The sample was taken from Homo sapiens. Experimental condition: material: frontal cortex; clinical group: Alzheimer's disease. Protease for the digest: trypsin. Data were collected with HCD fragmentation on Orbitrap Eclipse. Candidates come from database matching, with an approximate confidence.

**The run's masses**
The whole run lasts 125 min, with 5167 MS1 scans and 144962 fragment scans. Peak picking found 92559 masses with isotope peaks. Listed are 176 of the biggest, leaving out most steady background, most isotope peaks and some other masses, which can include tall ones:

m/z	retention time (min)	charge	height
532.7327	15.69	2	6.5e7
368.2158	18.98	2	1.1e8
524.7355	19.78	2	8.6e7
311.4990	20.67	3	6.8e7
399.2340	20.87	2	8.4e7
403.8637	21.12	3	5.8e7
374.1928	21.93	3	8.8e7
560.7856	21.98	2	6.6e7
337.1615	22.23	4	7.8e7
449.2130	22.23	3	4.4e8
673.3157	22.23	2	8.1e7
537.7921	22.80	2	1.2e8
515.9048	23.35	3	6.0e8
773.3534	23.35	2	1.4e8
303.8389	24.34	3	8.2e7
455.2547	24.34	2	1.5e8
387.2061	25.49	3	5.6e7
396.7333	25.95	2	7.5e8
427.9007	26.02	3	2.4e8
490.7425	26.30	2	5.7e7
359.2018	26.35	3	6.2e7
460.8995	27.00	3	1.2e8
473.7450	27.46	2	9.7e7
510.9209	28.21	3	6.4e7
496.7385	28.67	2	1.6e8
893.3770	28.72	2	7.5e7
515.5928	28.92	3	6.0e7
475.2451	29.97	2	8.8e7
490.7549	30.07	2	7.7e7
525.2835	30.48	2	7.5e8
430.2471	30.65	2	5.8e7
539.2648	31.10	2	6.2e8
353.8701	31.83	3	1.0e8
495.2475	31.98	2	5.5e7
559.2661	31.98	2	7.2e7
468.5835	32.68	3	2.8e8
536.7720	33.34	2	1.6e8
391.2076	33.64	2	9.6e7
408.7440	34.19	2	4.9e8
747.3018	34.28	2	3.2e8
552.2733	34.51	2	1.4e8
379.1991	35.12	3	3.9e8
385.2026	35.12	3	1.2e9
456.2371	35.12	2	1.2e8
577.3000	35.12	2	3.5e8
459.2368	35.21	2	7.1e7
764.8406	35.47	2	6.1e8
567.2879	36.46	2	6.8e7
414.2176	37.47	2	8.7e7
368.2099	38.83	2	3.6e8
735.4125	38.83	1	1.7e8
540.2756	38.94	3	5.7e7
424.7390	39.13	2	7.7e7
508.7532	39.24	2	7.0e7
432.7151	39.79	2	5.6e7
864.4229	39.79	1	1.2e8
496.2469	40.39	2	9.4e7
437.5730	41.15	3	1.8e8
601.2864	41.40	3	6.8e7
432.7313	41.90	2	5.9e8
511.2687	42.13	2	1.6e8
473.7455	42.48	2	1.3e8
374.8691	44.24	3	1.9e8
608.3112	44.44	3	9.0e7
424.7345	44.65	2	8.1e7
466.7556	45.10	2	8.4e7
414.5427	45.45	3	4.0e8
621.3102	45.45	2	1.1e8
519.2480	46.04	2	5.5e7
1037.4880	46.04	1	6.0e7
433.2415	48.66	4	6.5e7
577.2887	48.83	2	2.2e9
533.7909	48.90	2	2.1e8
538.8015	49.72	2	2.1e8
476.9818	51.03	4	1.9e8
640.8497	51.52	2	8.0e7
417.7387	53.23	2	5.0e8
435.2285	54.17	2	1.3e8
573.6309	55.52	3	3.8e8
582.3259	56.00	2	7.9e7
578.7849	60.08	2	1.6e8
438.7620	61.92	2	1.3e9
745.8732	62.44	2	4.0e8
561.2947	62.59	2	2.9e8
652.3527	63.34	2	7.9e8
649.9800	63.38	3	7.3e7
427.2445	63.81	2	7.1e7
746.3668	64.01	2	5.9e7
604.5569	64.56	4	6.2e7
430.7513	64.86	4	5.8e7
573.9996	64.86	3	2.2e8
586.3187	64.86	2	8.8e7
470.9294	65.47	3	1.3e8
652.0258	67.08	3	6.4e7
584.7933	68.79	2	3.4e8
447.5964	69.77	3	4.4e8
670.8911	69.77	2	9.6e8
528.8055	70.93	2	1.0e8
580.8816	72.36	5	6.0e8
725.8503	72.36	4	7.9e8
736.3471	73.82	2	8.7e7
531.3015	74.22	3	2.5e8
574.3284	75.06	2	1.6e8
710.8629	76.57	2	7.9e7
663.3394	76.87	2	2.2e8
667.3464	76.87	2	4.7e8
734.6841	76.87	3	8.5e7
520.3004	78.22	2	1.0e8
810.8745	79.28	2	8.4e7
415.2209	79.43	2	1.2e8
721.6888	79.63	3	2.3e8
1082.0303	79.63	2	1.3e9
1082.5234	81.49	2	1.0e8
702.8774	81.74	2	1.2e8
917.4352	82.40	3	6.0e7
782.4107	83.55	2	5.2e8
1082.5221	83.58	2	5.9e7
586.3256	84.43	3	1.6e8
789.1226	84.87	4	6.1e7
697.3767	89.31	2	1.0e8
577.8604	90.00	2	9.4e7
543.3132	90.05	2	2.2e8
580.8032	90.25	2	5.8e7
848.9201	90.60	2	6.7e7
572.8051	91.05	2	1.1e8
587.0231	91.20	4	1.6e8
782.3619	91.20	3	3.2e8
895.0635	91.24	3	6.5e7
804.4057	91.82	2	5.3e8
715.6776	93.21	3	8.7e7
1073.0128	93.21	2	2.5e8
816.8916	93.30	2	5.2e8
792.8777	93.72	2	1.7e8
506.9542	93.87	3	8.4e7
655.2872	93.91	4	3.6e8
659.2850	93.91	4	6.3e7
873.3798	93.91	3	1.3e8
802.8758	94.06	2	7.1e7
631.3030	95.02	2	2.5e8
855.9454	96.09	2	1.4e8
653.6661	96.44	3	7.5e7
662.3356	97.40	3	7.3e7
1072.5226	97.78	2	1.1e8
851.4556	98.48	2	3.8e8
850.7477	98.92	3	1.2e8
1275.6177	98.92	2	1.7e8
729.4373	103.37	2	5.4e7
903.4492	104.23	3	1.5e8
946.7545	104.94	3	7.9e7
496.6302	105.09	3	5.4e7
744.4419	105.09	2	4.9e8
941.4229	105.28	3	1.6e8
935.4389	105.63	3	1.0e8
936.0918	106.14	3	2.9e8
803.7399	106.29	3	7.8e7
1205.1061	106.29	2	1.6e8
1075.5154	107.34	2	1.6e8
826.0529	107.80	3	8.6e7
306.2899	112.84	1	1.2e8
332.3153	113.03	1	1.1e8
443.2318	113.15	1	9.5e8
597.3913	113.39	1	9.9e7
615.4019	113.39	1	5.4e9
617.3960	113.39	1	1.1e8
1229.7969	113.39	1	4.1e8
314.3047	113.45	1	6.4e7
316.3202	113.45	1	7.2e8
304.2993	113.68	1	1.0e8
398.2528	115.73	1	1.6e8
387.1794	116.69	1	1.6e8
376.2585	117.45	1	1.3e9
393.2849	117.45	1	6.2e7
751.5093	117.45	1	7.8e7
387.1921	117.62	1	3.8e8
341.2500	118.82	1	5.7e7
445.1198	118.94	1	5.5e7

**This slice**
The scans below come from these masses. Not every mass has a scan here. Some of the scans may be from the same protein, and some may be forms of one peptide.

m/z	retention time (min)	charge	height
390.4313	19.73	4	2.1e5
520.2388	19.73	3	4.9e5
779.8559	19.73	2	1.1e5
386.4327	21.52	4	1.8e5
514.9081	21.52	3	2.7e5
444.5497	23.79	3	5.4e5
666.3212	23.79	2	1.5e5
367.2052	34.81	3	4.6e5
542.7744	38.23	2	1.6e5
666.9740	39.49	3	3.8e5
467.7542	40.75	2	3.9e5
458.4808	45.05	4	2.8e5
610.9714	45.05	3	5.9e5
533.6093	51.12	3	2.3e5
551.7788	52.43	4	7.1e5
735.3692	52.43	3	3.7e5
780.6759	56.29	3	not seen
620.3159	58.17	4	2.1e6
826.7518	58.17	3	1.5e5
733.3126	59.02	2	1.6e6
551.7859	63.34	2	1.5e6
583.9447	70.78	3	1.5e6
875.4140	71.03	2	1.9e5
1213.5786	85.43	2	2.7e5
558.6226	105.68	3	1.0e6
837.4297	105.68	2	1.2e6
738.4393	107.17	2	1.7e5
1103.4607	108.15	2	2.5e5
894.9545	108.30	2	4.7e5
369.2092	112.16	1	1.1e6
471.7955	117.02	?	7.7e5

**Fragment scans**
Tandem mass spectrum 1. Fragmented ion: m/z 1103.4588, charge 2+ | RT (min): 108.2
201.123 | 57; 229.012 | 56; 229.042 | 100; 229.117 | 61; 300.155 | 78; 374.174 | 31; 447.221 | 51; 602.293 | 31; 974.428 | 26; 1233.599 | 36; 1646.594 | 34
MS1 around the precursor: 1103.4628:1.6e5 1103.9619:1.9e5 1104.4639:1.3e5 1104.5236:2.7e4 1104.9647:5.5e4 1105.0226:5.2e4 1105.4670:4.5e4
Fragment ions: b3 300.155 | b2 229.117 | a2 201.123 | b4 447.221 | y14 1646.594
Peptide call: DIAFIMDDFQHAMSDSEAY
Confidence: 0.60

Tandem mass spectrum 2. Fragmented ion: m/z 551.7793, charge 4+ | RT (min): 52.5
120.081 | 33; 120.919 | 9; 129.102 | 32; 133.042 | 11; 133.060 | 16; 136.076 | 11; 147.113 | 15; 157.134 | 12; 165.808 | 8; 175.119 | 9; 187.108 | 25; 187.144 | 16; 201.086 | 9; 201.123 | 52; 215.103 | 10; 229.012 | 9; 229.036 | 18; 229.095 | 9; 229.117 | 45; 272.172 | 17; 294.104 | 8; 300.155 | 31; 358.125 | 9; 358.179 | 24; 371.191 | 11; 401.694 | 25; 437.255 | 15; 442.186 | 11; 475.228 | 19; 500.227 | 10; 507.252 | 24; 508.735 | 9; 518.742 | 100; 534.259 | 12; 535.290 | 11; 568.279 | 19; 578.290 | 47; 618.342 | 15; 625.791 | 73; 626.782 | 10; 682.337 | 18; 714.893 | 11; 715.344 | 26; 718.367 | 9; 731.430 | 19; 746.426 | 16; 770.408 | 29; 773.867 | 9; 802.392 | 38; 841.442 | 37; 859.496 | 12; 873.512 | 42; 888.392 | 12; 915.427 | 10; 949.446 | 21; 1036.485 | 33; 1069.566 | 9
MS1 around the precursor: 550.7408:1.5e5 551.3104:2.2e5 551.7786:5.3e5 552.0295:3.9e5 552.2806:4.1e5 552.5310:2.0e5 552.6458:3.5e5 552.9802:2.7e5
Fragment ions: y10++ 518.742 | y12++ 625.791 | y6 578.290 | y8 802.392 | b8 841.442 | F immonium 120.081 | y10 1036.485 | b7 770.408 | y7 715.344 | int VS 187.108 | y8++ 401.694 | y5 507.252 | y7++ 358.179 | y9 949.446 | y11++ 568.279 | y9++ 475.228 | y13++ 682.337 | b10++ 535.290 | int DV 215.103 | b10 1069.566 | y1 175.119 | int EA 201.086 | y15-NH3++ 773.867
Peptide call: LKAQEAEALDVSFSHASSSAR
Confidence: 0.99
Likely interfering peptide: DLAALEDKVK (2+), giving y1 147.113 | b2 229.117 | b3 300.155 | b4 371.191 | y5 618.342 | y6 731.430

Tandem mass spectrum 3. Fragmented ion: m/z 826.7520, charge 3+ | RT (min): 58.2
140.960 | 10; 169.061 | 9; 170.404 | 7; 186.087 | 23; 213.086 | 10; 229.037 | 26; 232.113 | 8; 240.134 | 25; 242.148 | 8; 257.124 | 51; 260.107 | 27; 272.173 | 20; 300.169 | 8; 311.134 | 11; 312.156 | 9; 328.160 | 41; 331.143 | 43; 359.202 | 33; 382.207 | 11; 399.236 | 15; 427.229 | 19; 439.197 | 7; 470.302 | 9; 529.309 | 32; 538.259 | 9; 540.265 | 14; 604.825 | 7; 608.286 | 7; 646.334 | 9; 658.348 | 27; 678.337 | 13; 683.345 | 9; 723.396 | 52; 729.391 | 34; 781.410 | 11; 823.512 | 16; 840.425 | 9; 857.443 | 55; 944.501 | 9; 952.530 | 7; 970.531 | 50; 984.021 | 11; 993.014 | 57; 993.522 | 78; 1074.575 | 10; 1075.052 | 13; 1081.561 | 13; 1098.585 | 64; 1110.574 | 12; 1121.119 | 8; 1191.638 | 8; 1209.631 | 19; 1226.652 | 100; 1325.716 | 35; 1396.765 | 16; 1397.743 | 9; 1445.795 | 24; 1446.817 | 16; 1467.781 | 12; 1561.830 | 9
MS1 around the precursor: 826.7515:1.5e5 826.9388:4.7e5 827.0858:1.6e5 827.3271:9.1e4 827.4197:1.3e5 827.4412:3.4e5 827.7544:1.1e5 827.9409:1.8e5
Fragment ions: y18++ 13C 993.522 | y18++ 993.014 | y13++ 723.396 | b3 331.143 | b2 260.107 | y13 1445.795 | y7 823.512 | int PDVID 540.265 | y18-H2O++ 984.021 | int PDV 312.156 | y4 470.302 | y17++ 944.501 | a2 232.113
Peptide call: VC(+57.02)AYPDVIDPSAHETPKQPVVR
Confidence: 0.90
Likely interfering peptide: GQAAVQQLQAEGLSPR (2+), giving b2 186.087 | b3 257.124 | y2 272.173 | b4 328.160 | y3 359.202 | b5 427.229 | y5 529.309 | y6 658.348 | b7 683.345 | y7 729.391 | y8 857.443 | y9 970.531 | y10 1098.585 | y11 1226.652 | y12 1325.716 | y14 1467.781

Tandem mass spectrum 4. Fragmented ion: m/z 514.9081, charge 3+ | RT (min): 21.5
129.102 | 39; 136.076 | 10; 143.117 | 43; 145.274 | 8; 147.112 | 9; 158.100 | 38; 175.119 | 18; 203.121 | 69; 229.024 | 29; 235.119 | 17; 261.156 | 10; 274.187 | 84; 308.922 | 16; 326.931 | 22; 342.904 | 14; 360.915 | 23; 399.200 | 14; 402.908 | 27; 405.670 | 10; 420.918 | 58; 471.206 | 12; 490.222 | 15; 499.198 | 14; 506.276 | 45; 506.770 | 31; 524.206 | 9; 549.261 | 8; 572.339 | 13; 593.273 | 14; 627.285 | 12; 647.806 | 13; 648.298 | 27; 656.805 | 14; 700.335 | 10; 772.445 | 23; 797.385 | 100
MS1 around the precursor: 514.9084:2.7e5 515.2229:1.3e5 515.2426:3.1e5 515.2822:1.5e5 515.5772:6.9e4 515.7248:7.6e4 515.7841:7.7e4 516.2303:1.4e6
Fragment ions: y7 797.385 | y2 274.187 | a2 203.121 | y11-NH3++ 648.298 | y1 175.119 | y7++ 399.200 | y11++ 656.805 | y11-H2O++ 647.806 | y6 700.335 | Y immonium 136.076 | int PHSSD 524.206 | y9++ 549.261
Peptide call: MVQSYHPHSSDVR
Confidence: 0.99

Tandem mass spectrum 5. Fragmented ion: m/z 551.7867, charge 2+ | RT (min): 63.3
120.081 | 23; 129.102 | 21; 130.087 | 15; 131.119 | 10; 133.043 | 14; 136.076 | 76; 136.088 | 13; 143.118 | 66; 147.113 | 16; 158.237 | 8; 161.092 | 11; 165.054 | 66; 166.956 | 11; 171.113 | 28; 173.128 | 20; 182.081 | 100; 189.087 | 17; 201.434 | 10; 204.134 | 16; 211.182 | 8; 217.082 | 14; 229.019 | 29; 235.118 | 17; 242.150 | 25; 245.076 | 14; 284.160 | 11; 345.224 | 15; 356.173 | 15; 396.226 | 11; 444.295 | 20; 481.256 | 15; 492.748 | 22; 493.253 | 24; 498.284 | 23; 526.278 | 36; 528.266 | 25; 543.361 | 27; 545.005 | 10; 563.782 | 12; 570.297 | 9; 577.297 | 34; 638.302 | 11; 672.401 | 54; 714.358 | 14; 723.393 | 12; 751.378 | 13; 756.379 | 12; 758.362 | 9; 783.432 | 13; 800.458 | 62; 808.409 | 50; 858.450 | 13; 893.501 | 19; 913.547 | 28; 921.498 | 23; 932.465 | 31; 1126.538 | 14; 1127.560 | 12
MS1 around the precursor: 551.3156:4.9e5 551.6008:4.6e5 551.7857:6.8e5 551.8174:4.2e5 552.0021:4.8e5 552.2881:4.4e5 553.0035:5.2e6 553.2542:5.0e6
Fragment ions: y1 182.081 | Y immonium 136.076 | a2 143.118 | b9 808.409 | b5 526.278 | y6 577.297 | y9 932.465 | b2 171.113 | b3 242.150 | F immonium 120.081 | b10 921.498 | a5 498.284 | a10 893.501 | int AFH 356.173 | y7 714.358 | int PAGGL 396.226
Peptide call: AVAFHPAGGLY
Confidence: 0.99

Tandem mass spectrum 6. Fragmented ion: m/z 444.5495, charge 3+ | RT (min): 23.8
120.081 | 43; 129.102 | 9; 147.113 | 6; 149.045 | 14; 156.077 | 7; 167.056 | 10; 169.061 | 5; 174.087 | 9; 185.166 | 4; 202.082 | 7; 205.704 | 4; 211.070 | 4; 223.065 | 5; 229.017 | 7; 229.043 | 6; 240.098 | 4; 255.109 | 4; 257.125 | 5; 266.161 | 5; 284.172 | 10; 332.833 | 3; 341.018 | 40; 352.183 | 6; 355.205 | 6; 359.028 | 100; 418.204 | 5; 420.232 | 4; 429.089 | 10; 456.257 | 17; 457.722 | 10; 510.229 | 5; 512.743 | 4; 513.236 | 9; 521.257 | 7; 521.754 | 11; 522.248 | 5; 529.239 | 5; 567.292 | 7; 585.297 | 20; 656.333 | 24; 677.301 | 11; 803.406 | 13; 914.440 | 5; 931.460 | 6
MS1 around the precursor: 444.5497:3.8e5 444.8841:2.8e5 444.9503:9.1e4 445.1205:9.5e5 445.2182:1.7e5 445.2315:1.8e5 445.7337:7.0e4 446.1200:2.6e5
Fragment ions: F immonium 120.081 | y6 656.333 | y5 585.297 | y4 456.257 | y7 803.406 | y9-NH3++ 521.754 | y8-NH3++ 457.722 | y2 284.172 | a2 174.087 | y1-H2O 129.102 | y5-H2O 567.292 | y9-H2O++ 521.257 | b2 202.082 | y8 931.460 | y3 355.205 | y1 147.113 | y8-NH3 914.440 | y2-H2O 266.161 | b5 529.239 | int QQ 257.125 | b3-H2O 255.109
Peptide call: NSAQQFAETAHK
Confidence: 0.99

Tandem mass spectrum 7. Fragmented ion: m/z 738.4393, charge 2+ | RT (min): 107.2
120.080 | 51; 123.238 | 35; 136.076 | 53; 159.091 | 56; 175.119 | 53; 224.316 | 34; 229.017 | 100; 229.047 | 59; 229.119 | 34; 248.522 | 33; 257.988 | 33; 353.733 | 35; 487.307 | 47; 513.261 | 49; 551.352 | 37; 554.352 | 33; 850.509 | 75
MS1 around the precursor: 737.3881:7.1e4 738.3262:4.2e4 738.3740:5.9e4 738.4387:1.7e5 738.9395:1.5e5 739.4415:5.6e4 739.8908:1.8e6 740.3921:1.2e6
Fragment ions: y7 850.509 | y1 175.119 | b5 513.261 | y4 487.307 | b2 229.119
Peptide call: DLGNLIIHILQAR
Confidence: 0.40

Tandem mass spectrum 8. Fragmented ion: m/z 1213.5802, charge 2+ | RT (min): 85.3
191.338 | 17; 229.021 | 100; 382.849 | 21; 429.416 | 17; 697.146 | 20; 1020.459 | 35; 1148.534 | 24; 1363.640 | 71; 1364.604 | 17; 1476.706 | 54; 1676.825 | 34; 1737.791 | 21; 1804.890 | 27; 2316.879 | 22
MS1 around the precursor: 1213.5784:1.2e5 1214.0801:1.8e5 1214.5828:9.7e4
Fragment ions: y12 1363.640 | y13 1476.706 | y9 1020.459 | y15 1676.825 | y16 1804.890 | y10 1148.534
Peptide call: TYEEVQSIISQQSGEAEIC(+57.02)VR
Confidence: 0.90

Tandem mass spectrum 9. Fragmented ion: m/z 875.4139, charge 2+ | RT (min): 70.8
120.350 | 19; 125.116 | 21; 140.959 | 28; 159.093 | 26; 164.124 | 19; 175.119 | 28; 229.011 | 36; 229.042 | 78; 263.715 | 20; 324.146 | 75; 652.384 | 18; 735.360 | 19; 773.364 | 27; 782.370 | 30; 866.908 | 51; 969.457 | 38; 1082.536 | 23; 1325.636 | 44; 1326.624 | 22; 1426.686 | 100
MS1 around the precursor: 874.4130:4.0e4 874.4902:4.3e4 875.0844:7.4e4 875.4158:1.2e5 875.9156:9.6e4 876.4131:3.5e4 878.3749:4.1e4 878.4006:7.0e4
Fragment ions: y13 1426.686 | b2 324.146 | precursor-NH3++ 866.908 | y12 1325.636 | y9 969.457 | y14++ 782.370 | y1 175.119 | y14-H2O++ 773.364 | W immonium 159.093 | y10 1082.536 | y7 735.360
Peptide call: WHTQDLSFLSSSADR
Confidence: 0.99

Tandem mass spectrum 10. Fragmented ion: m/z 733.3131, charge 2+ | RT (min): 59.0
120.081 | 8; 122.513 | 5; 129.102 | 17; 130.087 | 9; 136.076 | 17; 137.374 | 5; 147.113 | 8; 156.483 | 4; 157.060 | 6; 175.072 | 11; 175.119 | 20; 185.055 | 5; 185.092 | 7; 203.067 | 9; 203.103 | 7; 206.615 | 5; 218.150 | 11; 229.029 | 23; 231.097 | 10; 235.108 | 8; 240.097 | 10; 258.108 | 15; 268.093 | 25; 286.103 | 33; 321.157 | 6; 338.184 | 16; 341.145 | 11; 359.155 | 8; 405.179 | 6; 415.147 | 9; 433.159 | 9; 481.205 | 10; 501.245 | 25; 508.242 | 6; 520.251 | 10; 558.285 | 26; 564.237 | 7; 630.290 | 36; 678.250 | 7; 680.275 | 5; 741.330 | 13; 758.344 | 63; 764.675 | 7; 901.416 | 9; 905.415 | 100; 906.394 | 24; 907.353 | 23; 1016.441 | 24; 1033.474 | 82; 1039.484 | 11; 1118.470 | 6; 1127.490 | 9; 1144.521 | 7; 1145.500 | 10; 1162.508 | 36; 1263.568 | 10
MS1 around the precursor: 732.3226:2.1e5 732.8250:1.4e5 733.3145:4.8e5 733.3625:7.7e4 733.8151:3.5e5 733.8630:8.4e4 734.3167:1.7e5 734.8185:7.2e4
Fragment ions: y6 905.415 | y7 1033.474 | y5 758.344 | y4 630.290 | y8 1162.508 | b3-H2O 286.103 | y3 501.245 | y7-NH3 1016.441 | y1 175.119 | Y immonium 136.076 | y2 338.184 | int EQ 258.108 | y5-NH3 741.330 | a2 175.072 | int TEQ-H2O 341.145 | y8-NH3 1145.500 | int TE 231.097 | int EQ-H2O 240.097 | y9 1263.568 | b4 433.159 | b4-H2O 415.147 | b2 203.067 | int TEQ 359.155 | F immonium 120.081 | y8-H2O 1144.521 | int TE-CO 203.103 | int EQF 405.179 | y2-NH3 321.157 | y7-H2O++ 508.242 | b2-H2O 185.055
Peptide call: DSTEQFQEYYR
Confidence: 0.99

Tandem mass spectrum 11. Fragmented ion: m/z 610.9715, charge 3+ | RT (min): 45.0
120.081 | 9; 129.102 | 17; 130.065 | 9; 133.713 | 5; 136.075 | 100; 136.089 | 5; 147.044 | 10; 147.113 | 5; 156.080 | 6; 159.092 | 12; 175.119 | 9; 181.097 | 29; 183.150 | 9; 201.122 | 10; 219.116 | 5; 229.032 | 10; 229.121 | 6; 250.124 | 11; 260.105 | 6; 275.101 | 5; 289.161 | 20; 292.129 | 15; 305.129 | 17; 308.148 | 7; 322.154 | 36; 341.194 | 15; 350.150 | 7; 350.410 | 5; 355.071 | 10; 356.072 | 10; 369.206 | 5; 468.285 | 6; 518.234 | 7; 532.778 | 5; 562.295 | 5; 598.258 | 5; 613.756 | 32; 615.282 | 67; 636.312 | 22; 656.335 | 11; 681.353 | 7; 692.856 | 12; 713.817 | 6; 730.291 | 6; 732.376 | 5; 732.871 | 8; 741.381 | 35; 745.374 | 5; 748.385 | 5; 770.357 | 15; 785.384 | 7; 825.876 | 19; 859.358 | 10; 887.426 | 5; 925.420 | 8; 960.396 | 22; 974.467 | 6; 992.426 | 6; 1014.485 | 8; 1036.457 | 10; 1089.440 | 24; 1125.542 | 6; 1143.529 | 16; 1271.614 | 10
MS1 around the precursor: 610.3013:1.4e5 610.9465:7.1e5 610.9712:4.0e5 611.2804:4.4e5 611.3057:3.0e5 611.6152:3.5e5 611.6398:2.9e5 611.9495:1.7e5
Fragment ions: Y immonium 136.075 | a2 322.154 | y13++ 741.381 | y11++ 636.312 | y1-H2O 129.102 | y10 1143.529 | y3 341.194 | W immonium 159.092 | y12++ 692.856 | y6 656.335 | y11 1271.614 | y9 1014.485 | y13-NH3++ 732.871 | b2 350.150 | y7 785.384 | y13-H2O++ 732.376 | y1 147.113
Peptide call: WYPLKEQTESIDHGK
Confidence: 0.99
Likely interfering peptide: YQLSIHETEDPNDNR (3+), giving y1 175.119 | y2 289.161 | b2 292.129 | y4 518.234 | y5 615.282 | y7 859.358 | y8 960.396 | y9 1089.440

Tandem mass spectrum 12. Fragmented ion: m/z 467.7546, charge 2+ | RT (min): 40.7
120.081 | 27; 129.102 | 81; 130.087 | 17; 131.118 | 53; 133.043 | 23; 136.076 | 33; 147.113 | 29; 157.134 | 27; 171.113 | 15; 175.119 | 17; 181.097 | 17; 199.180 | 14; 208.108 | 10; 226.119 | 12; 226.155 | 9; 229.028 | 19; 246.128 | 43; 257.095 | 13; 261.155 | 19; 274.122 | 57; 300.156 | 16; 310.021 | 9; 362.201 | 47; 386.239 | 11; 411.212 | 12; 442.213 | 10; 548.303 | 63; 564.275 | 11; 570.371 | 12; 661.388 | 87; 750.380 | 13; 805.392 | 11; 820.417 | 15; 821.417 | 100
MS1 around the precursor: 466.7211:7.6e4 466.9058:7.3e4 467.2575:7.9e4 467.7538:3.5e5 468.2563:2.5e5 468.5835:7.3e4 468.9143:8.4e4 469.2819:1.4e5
Fragment ions: y7 821.417 | y6 661.388 | y1-H2O 129.102 | y5 548.303 | b2 274.122 | y3 362.201 | a2 246.128 | y1 147.113 | C(cam) immonium 133.043 | y2 261.155 | y1-NH3 130.087 | y7++ 411.212
Peptide call: IC(+57.02)LSVTNK
Confidence: 0.99

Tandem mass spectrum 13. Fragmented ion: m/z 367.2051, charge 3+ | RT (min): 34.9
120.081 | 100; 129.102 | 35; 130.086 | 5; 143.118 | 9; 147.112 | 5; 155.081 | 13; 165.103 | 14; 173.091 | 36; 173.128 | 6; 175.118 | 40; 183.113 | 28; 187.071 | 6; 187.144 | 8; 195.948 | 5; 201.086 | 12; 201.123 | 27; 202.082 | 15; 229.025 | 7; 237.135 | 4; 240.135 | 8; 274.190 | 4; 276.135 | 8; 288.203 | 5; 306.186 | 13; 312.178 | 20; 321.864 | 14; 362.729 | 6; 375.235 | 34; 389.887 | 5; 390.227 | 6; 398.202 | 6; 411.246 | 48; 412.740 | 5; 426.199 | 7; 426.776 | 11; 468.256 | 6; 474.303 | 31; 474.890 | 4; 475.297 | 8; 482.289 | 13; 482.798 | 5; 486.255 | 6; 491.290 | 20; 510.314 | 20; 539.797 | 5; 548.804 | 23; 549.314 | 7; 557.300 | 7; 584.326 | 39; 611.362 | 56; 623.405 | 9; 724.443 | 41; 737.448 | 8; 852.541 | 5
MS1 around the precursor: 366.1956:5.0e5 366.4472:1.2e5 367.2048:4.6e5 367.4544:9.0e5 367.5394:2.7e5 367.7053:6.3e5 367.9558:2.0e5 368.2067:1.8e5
Fragment ions: F immonium 120.081 | y3 411.246 | y1 175.118 | y4 510.314 | y2 312.178 | y5 623.405 | y6 737.448 | b2 276.135 | y8-NH3++ 468.256 | y7++ 412.740
Peptide call: FQSNLVVHR
Confidence: 0.99
Likely interfering peptide: AEVADEKLHVTVR (4+), giving b2 201.086 | y2 274.190 | y3 375.235 | y4 474.303 | y5 611.362 | y6 724.443 | y7 852.541

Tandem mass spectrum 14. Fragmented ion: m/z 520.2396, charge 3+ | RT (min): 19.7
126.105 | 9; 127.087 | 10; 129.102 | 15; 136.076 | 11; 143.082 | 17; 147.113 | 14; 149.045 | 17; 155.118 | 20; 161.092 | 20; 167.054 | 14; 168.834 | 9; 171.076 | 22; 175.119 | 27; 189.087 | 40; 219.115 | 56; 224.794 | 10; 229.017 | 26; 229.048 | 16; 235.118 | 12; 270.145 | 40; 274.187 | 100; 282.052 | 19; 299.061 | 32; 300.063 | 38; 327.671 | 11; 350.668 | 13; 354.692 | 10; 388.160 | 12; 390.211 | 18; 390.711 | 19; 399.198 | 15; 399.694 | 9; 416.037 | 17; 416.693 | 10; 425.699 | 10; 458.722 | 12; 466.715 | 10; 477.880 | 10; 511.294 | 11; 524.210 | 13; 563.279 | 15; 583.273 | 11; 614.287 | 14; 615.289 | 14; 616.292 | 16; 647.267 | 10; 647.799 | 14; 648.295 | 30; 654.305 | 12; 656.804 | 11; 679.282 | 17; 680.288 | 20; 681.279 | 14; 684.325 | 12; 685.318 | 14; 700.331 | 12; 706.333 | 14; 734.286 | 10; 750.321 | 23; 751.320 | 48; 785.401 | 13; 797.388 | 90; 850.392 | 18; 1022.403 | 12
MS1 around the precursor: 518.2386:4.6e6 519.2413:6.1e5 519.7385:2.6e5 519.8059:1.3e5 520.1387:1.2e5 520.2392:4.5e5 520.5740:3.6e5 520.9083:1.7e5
Compared with scan 4, this peptide measures about 15.99 Da heavier. Recurring here: scan 4's y1, y2, y6, y7, y7++ and y11++.
Fragment ions: y2 274.187 | y7 797.388 | a2 219.115 | y11-NH3++ 648.295 | y1 175.119 | y5 563.279 | y7++ 399.198 | y12++ 706.333 | y11-H2O++ 647.799 | y6++ 350.668 | int PHSSD 524.210 | y6 700.331 | y8-H2O++ 458.722 | int SYH 388.160 | Y immonium 136.076 | y11++ 656.804
Peptide call: M(+15.99)VQSYHPHSSDVR
Confidence: 0.99

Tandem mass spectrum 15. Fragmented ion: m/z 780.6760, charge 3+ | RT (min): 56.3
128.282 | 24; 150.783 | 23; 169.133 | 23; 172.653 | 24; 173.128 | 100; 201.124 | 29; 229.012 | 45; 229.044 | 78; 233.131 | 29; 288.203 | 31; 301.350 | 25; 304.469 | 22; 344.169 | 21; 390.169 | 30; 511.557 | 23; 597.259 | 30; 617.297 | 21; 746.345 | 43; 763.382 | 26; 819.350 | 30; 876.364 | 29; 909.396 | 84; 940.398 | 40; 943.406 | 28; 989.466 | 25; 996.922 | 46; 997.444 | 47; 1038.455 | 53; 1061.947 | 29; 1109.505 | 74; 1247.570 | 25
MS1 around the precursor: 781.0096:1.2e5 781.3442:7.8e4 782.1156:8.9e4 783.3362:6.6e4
Fragment ions: a2 173.128 | y7 909.396 | y9 1109.505 | y16++ 996.922 | y6 746.345 | y15++ 940.398 | int M(+15.99)LE 390.169 | y17-NH3++ 1061.947 | b2 201.124 | y5 617.297
Peptide call: SLM(+15.99)LENTEC(+57.02)HSIYEESPER
Confidence: 0.90

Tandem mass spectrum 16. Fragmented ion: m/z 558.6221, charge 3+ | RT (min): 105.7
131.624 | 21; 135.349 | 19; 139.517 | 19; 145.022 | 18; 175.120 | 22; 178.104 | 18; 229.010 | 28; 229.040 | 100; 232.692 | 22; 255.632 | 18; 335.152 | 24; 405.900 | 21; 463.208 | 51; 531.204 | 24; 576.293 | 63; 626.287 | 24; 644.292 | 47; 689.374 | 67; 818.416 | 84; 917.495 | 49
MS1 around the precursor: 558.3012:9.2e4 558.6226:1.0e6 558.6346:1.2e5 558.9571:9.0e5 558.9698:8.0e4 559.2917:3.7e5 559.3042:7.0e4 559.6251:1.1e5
Fragment ions: y6 818.416 | y5 689.374 | y4 576.293 | y3 463.208 | y7 917.495 | b6 644.292 | y2 335.152 | b5 531.204 | b6-H2O 626.287 | y1 175.120
Peptide call: TDGEQLIVEILQC(+57.02)R
Confidence: 0.99

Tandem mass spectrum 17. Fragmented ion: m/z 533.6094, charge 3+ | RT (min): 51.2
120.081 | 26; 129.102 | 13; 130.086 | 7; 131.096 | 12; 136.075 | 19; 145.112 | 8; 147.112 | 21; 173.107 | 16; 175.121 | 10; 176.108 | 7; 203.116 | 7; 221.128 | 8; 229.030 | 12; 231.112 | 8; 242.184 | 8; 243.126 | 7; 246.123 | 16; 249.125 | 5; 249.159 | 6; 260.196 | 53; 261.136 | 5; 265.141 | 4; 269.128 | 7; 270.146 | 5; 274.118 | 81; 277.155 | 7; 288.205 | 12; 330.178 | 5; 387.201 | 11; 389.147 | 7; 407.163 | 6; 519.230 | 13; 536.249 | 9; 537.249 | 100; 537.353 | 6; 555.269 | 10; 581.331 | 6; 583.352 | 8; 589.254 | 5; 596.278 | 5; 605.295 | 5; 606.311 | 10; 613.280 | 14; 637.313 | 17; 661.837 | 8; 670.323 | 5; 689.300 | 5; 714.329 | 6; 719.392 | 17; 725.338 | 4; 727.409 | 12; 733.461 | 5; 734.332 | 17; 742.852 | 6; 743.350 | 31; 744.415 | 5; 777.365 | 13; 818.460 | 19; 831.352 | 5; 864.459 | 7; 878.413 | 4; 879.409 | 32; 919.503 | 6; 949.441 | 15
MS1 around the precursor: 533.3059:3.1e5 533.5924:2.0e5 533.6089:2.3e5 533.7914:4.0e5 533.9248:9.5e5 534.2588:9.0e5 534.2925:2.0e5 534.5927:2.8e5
Fragment ions: Y immonium 136.075 | y7 727.409 | y1 175.121 | b5 606.311 | y12++ 661.837 | y5 583.352 | b2 277.155 | y8 864.459 | a2 249.159 | y11++ 605.295
Peptide call: IYLESEHGSPLTPR
Confidence: 0.90

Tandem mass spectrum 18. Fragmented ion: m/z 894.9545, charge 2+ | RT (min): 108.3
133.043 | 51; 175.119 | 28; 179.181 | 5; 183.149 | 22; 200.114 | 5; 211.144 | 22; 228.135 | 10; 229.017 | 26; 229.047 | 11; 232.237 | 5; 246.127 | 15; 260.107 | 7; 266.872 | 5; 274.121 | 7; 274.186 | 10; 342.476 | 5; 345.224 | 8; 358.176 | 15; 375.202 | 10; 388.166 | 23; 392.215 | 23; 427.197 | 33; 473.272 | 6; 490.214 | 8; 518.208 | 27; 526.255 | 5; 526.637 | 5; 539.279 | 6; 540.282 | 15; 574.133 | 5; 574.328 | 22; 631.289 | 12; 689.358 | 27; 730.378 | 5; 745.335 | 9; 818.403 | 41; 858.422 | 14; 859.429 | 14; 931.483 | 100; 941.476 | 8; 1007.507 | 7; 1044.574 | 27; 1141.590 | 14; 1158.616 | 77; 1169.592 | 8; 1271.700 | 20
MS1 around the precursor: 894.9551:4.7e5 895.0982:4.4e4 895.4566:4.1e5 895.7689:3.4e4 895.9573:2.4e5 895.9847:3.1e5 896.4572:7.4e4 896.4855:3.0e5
Fragment ions: y8 931.483 | y10 1158.616 | C(cam) immonium 133.043 | y7 818.403 | y1 175.119 | y6 689.358 | b4 518.208 | y9 1044.574 | int C(+57.02)IN 388.166 | y5 574.328 | y11 1271.700 | b3 358.176 | int C(+57.02)I-CO 246.127 | y10-NH3 1141.590 | b7 13C 859.429 | b7 858.422 | b5 631.289 | int IN 228.135 | y2 274.186 | b6 745.335 | y3 345.224 | a4 490.214 | int C(+57.02)I 274.121 | int VC(+57.02) 260.107
Peptide call: (-17.03)-QFVC(+57.02)INILEDTQAVR
Confidence: 0.99

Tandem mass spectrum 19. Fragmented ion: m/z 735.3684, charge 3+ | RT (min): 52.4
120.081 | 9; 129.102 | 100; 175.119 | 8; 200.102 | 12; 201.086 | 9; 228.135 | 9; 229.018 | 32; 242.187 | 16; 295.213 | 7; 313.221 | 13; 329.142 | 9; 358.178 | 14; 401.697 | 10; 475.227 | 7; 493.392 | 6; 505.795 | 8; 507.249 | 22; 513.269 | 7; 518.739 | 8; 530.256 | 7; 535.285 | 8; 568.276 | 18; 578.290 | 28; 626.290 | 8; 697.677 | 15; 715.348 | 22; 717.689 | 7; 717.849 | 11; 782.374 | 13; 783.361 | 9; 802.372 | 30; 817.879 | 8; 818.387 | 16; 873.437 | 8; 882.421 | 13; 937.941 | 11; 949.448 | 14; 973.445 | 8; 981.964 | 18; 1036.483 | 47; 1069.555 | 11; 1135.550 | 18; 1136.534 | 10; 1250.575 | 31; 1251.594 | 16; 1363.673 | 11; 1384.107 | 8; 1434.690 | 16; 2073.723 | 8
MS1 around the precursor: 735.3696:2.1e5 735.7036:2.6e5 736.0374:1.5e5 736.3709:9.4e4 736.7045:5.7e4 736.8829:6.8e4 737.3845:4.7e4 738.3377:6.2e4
Same neutral mass as scan 2, in a different charge state and at about the same time. The peaks in common include that scan's y7, y7++, y8++, y9, y9++, y10, y10++ and y11++.
Fragment ions: y10 1036.483 | y12 1250.575 | y8 802.372 | y6 578.290 | y7 715.348 | y5 507.249 | y11++ 568.276 | y11 1135.550 | y19++ 981.964 | y14 1434.690 | b2 242.187 | y20+++ 697.677 | y9 949.448 | y7++ 358.178 | b3 313.221 | y15++ 782.374 | y17++ 882.421 | int AQ 200.102 | y14++ 717.849 | y13 1363.673 | y18-NH3++ 937.941 | b10 1069.555 | y8++ 401.697 | F immonium 120.081 | int EA 201.086 | b10++ 535.285 | y10++ 518.739 | y1 175.119 | y19-NH3++ 973.445 | y16++ 817.879 | y9++ 475.227 | b3-H2O 295.213
Peptide call: LKAQEAEALDVSFSHASSSAR
Confidence: 0.99

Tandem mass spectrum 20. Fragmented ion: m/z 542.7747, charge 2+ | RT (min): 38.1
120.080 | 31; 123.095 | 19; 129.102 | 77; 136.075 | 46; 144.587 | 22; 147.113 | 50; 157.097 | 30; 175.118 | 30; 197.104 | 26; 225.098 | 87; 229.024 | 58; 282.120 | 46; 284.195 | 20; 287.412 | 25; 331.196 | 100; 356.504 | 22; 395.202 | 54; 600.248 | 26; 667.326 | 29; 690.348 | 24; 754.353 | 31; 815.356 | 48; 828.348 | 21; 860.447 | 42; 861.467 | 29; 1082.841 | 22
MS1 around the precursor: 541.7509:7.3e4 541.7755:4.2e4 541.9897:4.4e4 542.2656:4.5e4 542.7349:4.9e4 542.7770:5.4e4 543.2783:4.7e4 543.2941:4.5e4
Fragment ions: y3 331.196 | b2 225.098 | y1-H2O 129.102 | b4 395.202 | y1 147.113 | b3 282.120 | y8 860.447 | F immonium 120.080 | b7 754.353 | a2 197.104 | y6 690.348
Peptide call: SHGIFPDPSK
Confidence: 0.99

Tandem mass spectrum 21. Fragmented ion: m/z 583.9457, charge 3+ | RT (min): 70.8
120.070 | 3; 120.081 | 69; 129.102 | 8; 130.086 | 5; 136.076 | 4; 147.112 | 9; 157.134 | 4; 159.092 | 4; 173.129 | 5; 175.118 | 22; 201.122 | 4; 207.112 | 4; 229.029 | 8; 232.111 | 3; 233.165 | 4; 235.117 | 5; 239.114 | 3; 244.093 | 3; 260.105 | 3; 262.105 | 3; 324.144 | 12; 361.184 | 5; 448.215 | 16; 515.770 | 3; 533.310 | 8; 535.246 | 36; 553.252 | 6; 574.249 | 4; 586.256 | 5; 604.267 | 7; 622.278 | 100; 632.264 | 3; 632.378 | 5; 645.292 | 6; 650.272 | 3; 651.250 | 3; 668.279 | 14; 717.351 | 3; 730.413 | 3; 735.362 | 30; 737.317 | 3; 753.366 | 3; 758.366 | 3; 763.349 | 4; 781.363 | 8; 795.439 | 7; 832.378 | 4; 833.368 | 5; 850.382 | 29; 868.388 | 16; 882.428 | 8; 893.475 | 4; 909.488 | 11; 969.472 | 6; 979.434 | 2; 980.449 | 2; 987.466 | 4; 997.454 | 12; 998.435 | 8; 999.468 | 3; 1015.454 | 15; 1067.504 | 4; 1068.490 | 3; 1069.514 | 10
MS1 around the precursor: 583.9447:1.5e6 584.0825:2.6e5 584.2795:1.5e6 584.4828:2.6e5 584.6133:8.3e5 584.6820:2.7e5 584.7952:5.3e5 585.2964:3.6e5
The same neutral mass as scan 9, at another charge and at about the same time. Shared peaks include scan 9's b2, y1, y7 and y9.
Fragment ions: y6 622.278 | F immonium 120.081 | y5 535.246 | y7 735.362 | b7-H2O 850.382 | y1 175.118 | b7 868.388 | y4 448.215 | b8 1015.454 | b5 668.279 | b2 324.144 | b8-H2O 997.454 | y8 882.428 | b8-NH3 998.435 | b6 781.363 | y6-H2O 604.267 | b4 553.252 | y9 969.472 | int LS-CO 173.129 | y3 361.184 | a8 987.466 | int LS 201.122 | b6-H2O 763.349 | W immonium 159.092 | a6 753.366 | b5-H2O 650.272 | y7-H2O 717.351 | int QD 244.093 | b5-NH3 651.250 | int HT 239.114 | int SSS 262.105
Peptide call: WHTQDLSFLSSSADR
Confidence: 0.99
Likely interfering peptide: VC(+57.02)NYVSWIK (2+), giving y1 147.112 | b2 260.105 | y4 533.310 | y5 632.378 | y6 795.439 | y7 909.488 | y8 1069.514

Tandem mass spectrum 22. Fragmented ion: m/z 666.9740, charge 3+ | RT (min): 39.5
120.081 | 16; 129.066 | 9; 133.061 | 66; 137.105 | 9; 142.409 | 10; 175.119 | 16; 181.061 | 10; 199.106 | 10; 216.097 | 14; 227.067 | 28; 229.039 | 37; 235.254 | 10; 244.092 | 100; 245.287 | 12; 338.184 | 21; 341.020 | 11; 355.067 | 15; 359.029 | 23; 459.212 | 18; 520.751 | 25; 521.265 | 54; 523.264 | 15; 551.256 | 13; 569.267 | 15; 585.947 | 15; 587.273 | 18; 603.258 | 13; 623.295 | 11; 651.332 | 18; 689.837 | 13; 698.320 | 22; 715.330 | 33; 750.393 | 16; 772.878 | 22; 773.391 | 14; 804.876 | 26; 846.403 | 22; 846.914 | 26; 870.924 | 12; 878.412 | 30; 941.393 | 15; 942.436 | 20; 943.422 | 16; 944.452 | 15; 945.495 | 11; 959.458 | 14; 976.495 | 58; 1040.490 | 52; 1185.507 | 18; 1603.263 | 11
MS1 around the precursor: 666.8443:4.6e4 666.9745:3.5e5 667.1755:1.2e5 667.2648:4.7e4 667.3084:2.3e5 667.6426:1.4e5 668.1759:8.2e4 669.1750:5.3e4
Fragment ions: b2 244.092 | y8-CH4SO 976.495 | y8 1040.490 | y5 715.330 | y15++ 878.412 | b2-NH3 227.067 | y14++ 804.876 | y8++ 520.751 | y14-CH4SO++ 772.878 | b13-NH3++ 698.320 | y16++ 942.436 | y4 587.273 | y5-CH4SO 651.332 | b11 1185.507 | y3 459.212 | F immonium 120.081 | y6-CH4SO 750.393 | y1 175.119 | b9-H2O 941.393 | y15+++ 585.947 | a2 216.097
Peptide call: DQFGSSHSLPEVQQHM(+15.99)R
Confidence: 0.99

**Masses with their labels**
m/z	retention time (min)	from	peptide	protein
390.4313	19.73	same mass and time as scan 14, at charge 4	M(+15.99)VQSYHPHSSDVR	WDR47
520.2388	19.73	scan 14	M(+15.99)VQSYHPHSSDVR	WDR47
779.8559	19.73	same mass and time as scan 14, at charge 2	M(+15.99)VQSYHPHSSDVR	WDR47
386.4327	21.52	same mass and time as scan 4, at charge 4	MVQSYHPHSSDVR	WDR47
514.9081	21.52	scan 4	MVQSYHPHSSDVR	WDR47
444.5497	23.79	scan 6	NSAQQFAETAHK	STXBP6
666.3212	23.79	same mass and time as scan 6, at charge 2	NSAQQFAETAHK	STXBP6
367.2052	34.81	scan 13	FQSNLVVHR	BCL11A
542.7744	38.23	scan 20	SHGIFPDPSK	PCLO
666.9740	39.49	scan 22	DQFGSSHSLPEVQQHM(+15.99)R	PCLO
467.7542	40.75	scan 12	IC(+57.02)LSVTNK	STXBP6
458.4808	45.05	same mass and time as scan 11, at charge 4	WYPLKEQTESIDHGK	PCLO
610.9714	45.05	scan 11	WYPLKEQTESIDHGK	PCLO
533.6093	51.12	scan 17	IYLESEHGSPLTPR	BCL11A
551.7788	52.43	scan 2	LKAQEAEALDVSFSHASSSAR	PCLO
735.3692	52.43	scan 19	LKAQEAEALDVSFSHASSSAR	PCLO
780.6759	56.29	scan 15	SLM(+15.99)LENTEC(+57.02)HSIYEESPER	WDR47
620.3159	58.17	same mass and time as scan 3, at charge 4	VC(+57.02)AYPDVIDPSAHETPKQPVVR	WDR47
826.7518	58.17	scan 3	VC(+57.02)AYPDVIDPSAHETPKQPVVR	WDR47
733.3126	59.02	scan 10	DSTEQFQEYYR	WDR47
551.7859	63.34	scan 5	AVAFHPAGGLY	WDR47
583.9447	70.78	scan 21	WHTQDLSFLSSSADR	WDR47
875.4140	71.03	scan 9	WHTQDLSFLSSSADR	WDR47
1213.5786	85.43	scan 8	TYEEVQSIISQQSGEAEIC(+57.02)VR	PCLO
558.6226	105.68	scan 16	TDGEQLIVEILQC(+57.02)R	PCLO
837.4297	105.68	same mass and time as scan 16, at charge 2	TDGEQLIVEILQC(+57.02)R	PCLO
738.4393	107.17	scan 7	DLGNLIIHILQAR (only a guess)	PCLO, if the peptide is right
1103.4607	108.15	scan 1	DIAFIMDDFQHAMSDSEAY (uncertain)	PCLO, if the peptide is right
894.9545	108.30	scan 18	(-17.03)-QFVC(+57.02)INILEDTQAVR	WDR47
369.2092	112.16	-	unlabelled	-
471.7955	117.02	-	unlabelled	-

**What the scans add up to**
- Scans 2, 8, 11, 16, 19, 20 and 22: 6 peptides of Protein piccolo (PCLO, Q9Y6V0). These scans cover residues 4316-4336, 4390-4406, 4567-4587, 4822-4836, 4856-4865 and 5021-5034 of its 5142 residues. Scans 1 and 7 may belong here too.
- Scans 3, 4, 5, 9, 10, 14, 15, 18 and 21: 7 peptides of WD repeat-containing protein 47 (WDR47, O94967). These scans cover residues 359-377, 421-431, 596-621, 632-653, 834-846 and 896-910 of its 919 residues.
- Scans 6 and 12: 2 peptides of Syntaxin-binding protein 6 (STXBP6, Q8NFX7). These scans cover residues 48-55 and 192-203 of its 210 residues.
- Scans 13 and 17: 2 peptides of BCL11 transcription factor A (BCL11A, Q9H165). These scans cover residues 197-210 and 388-396 of its 835 residues.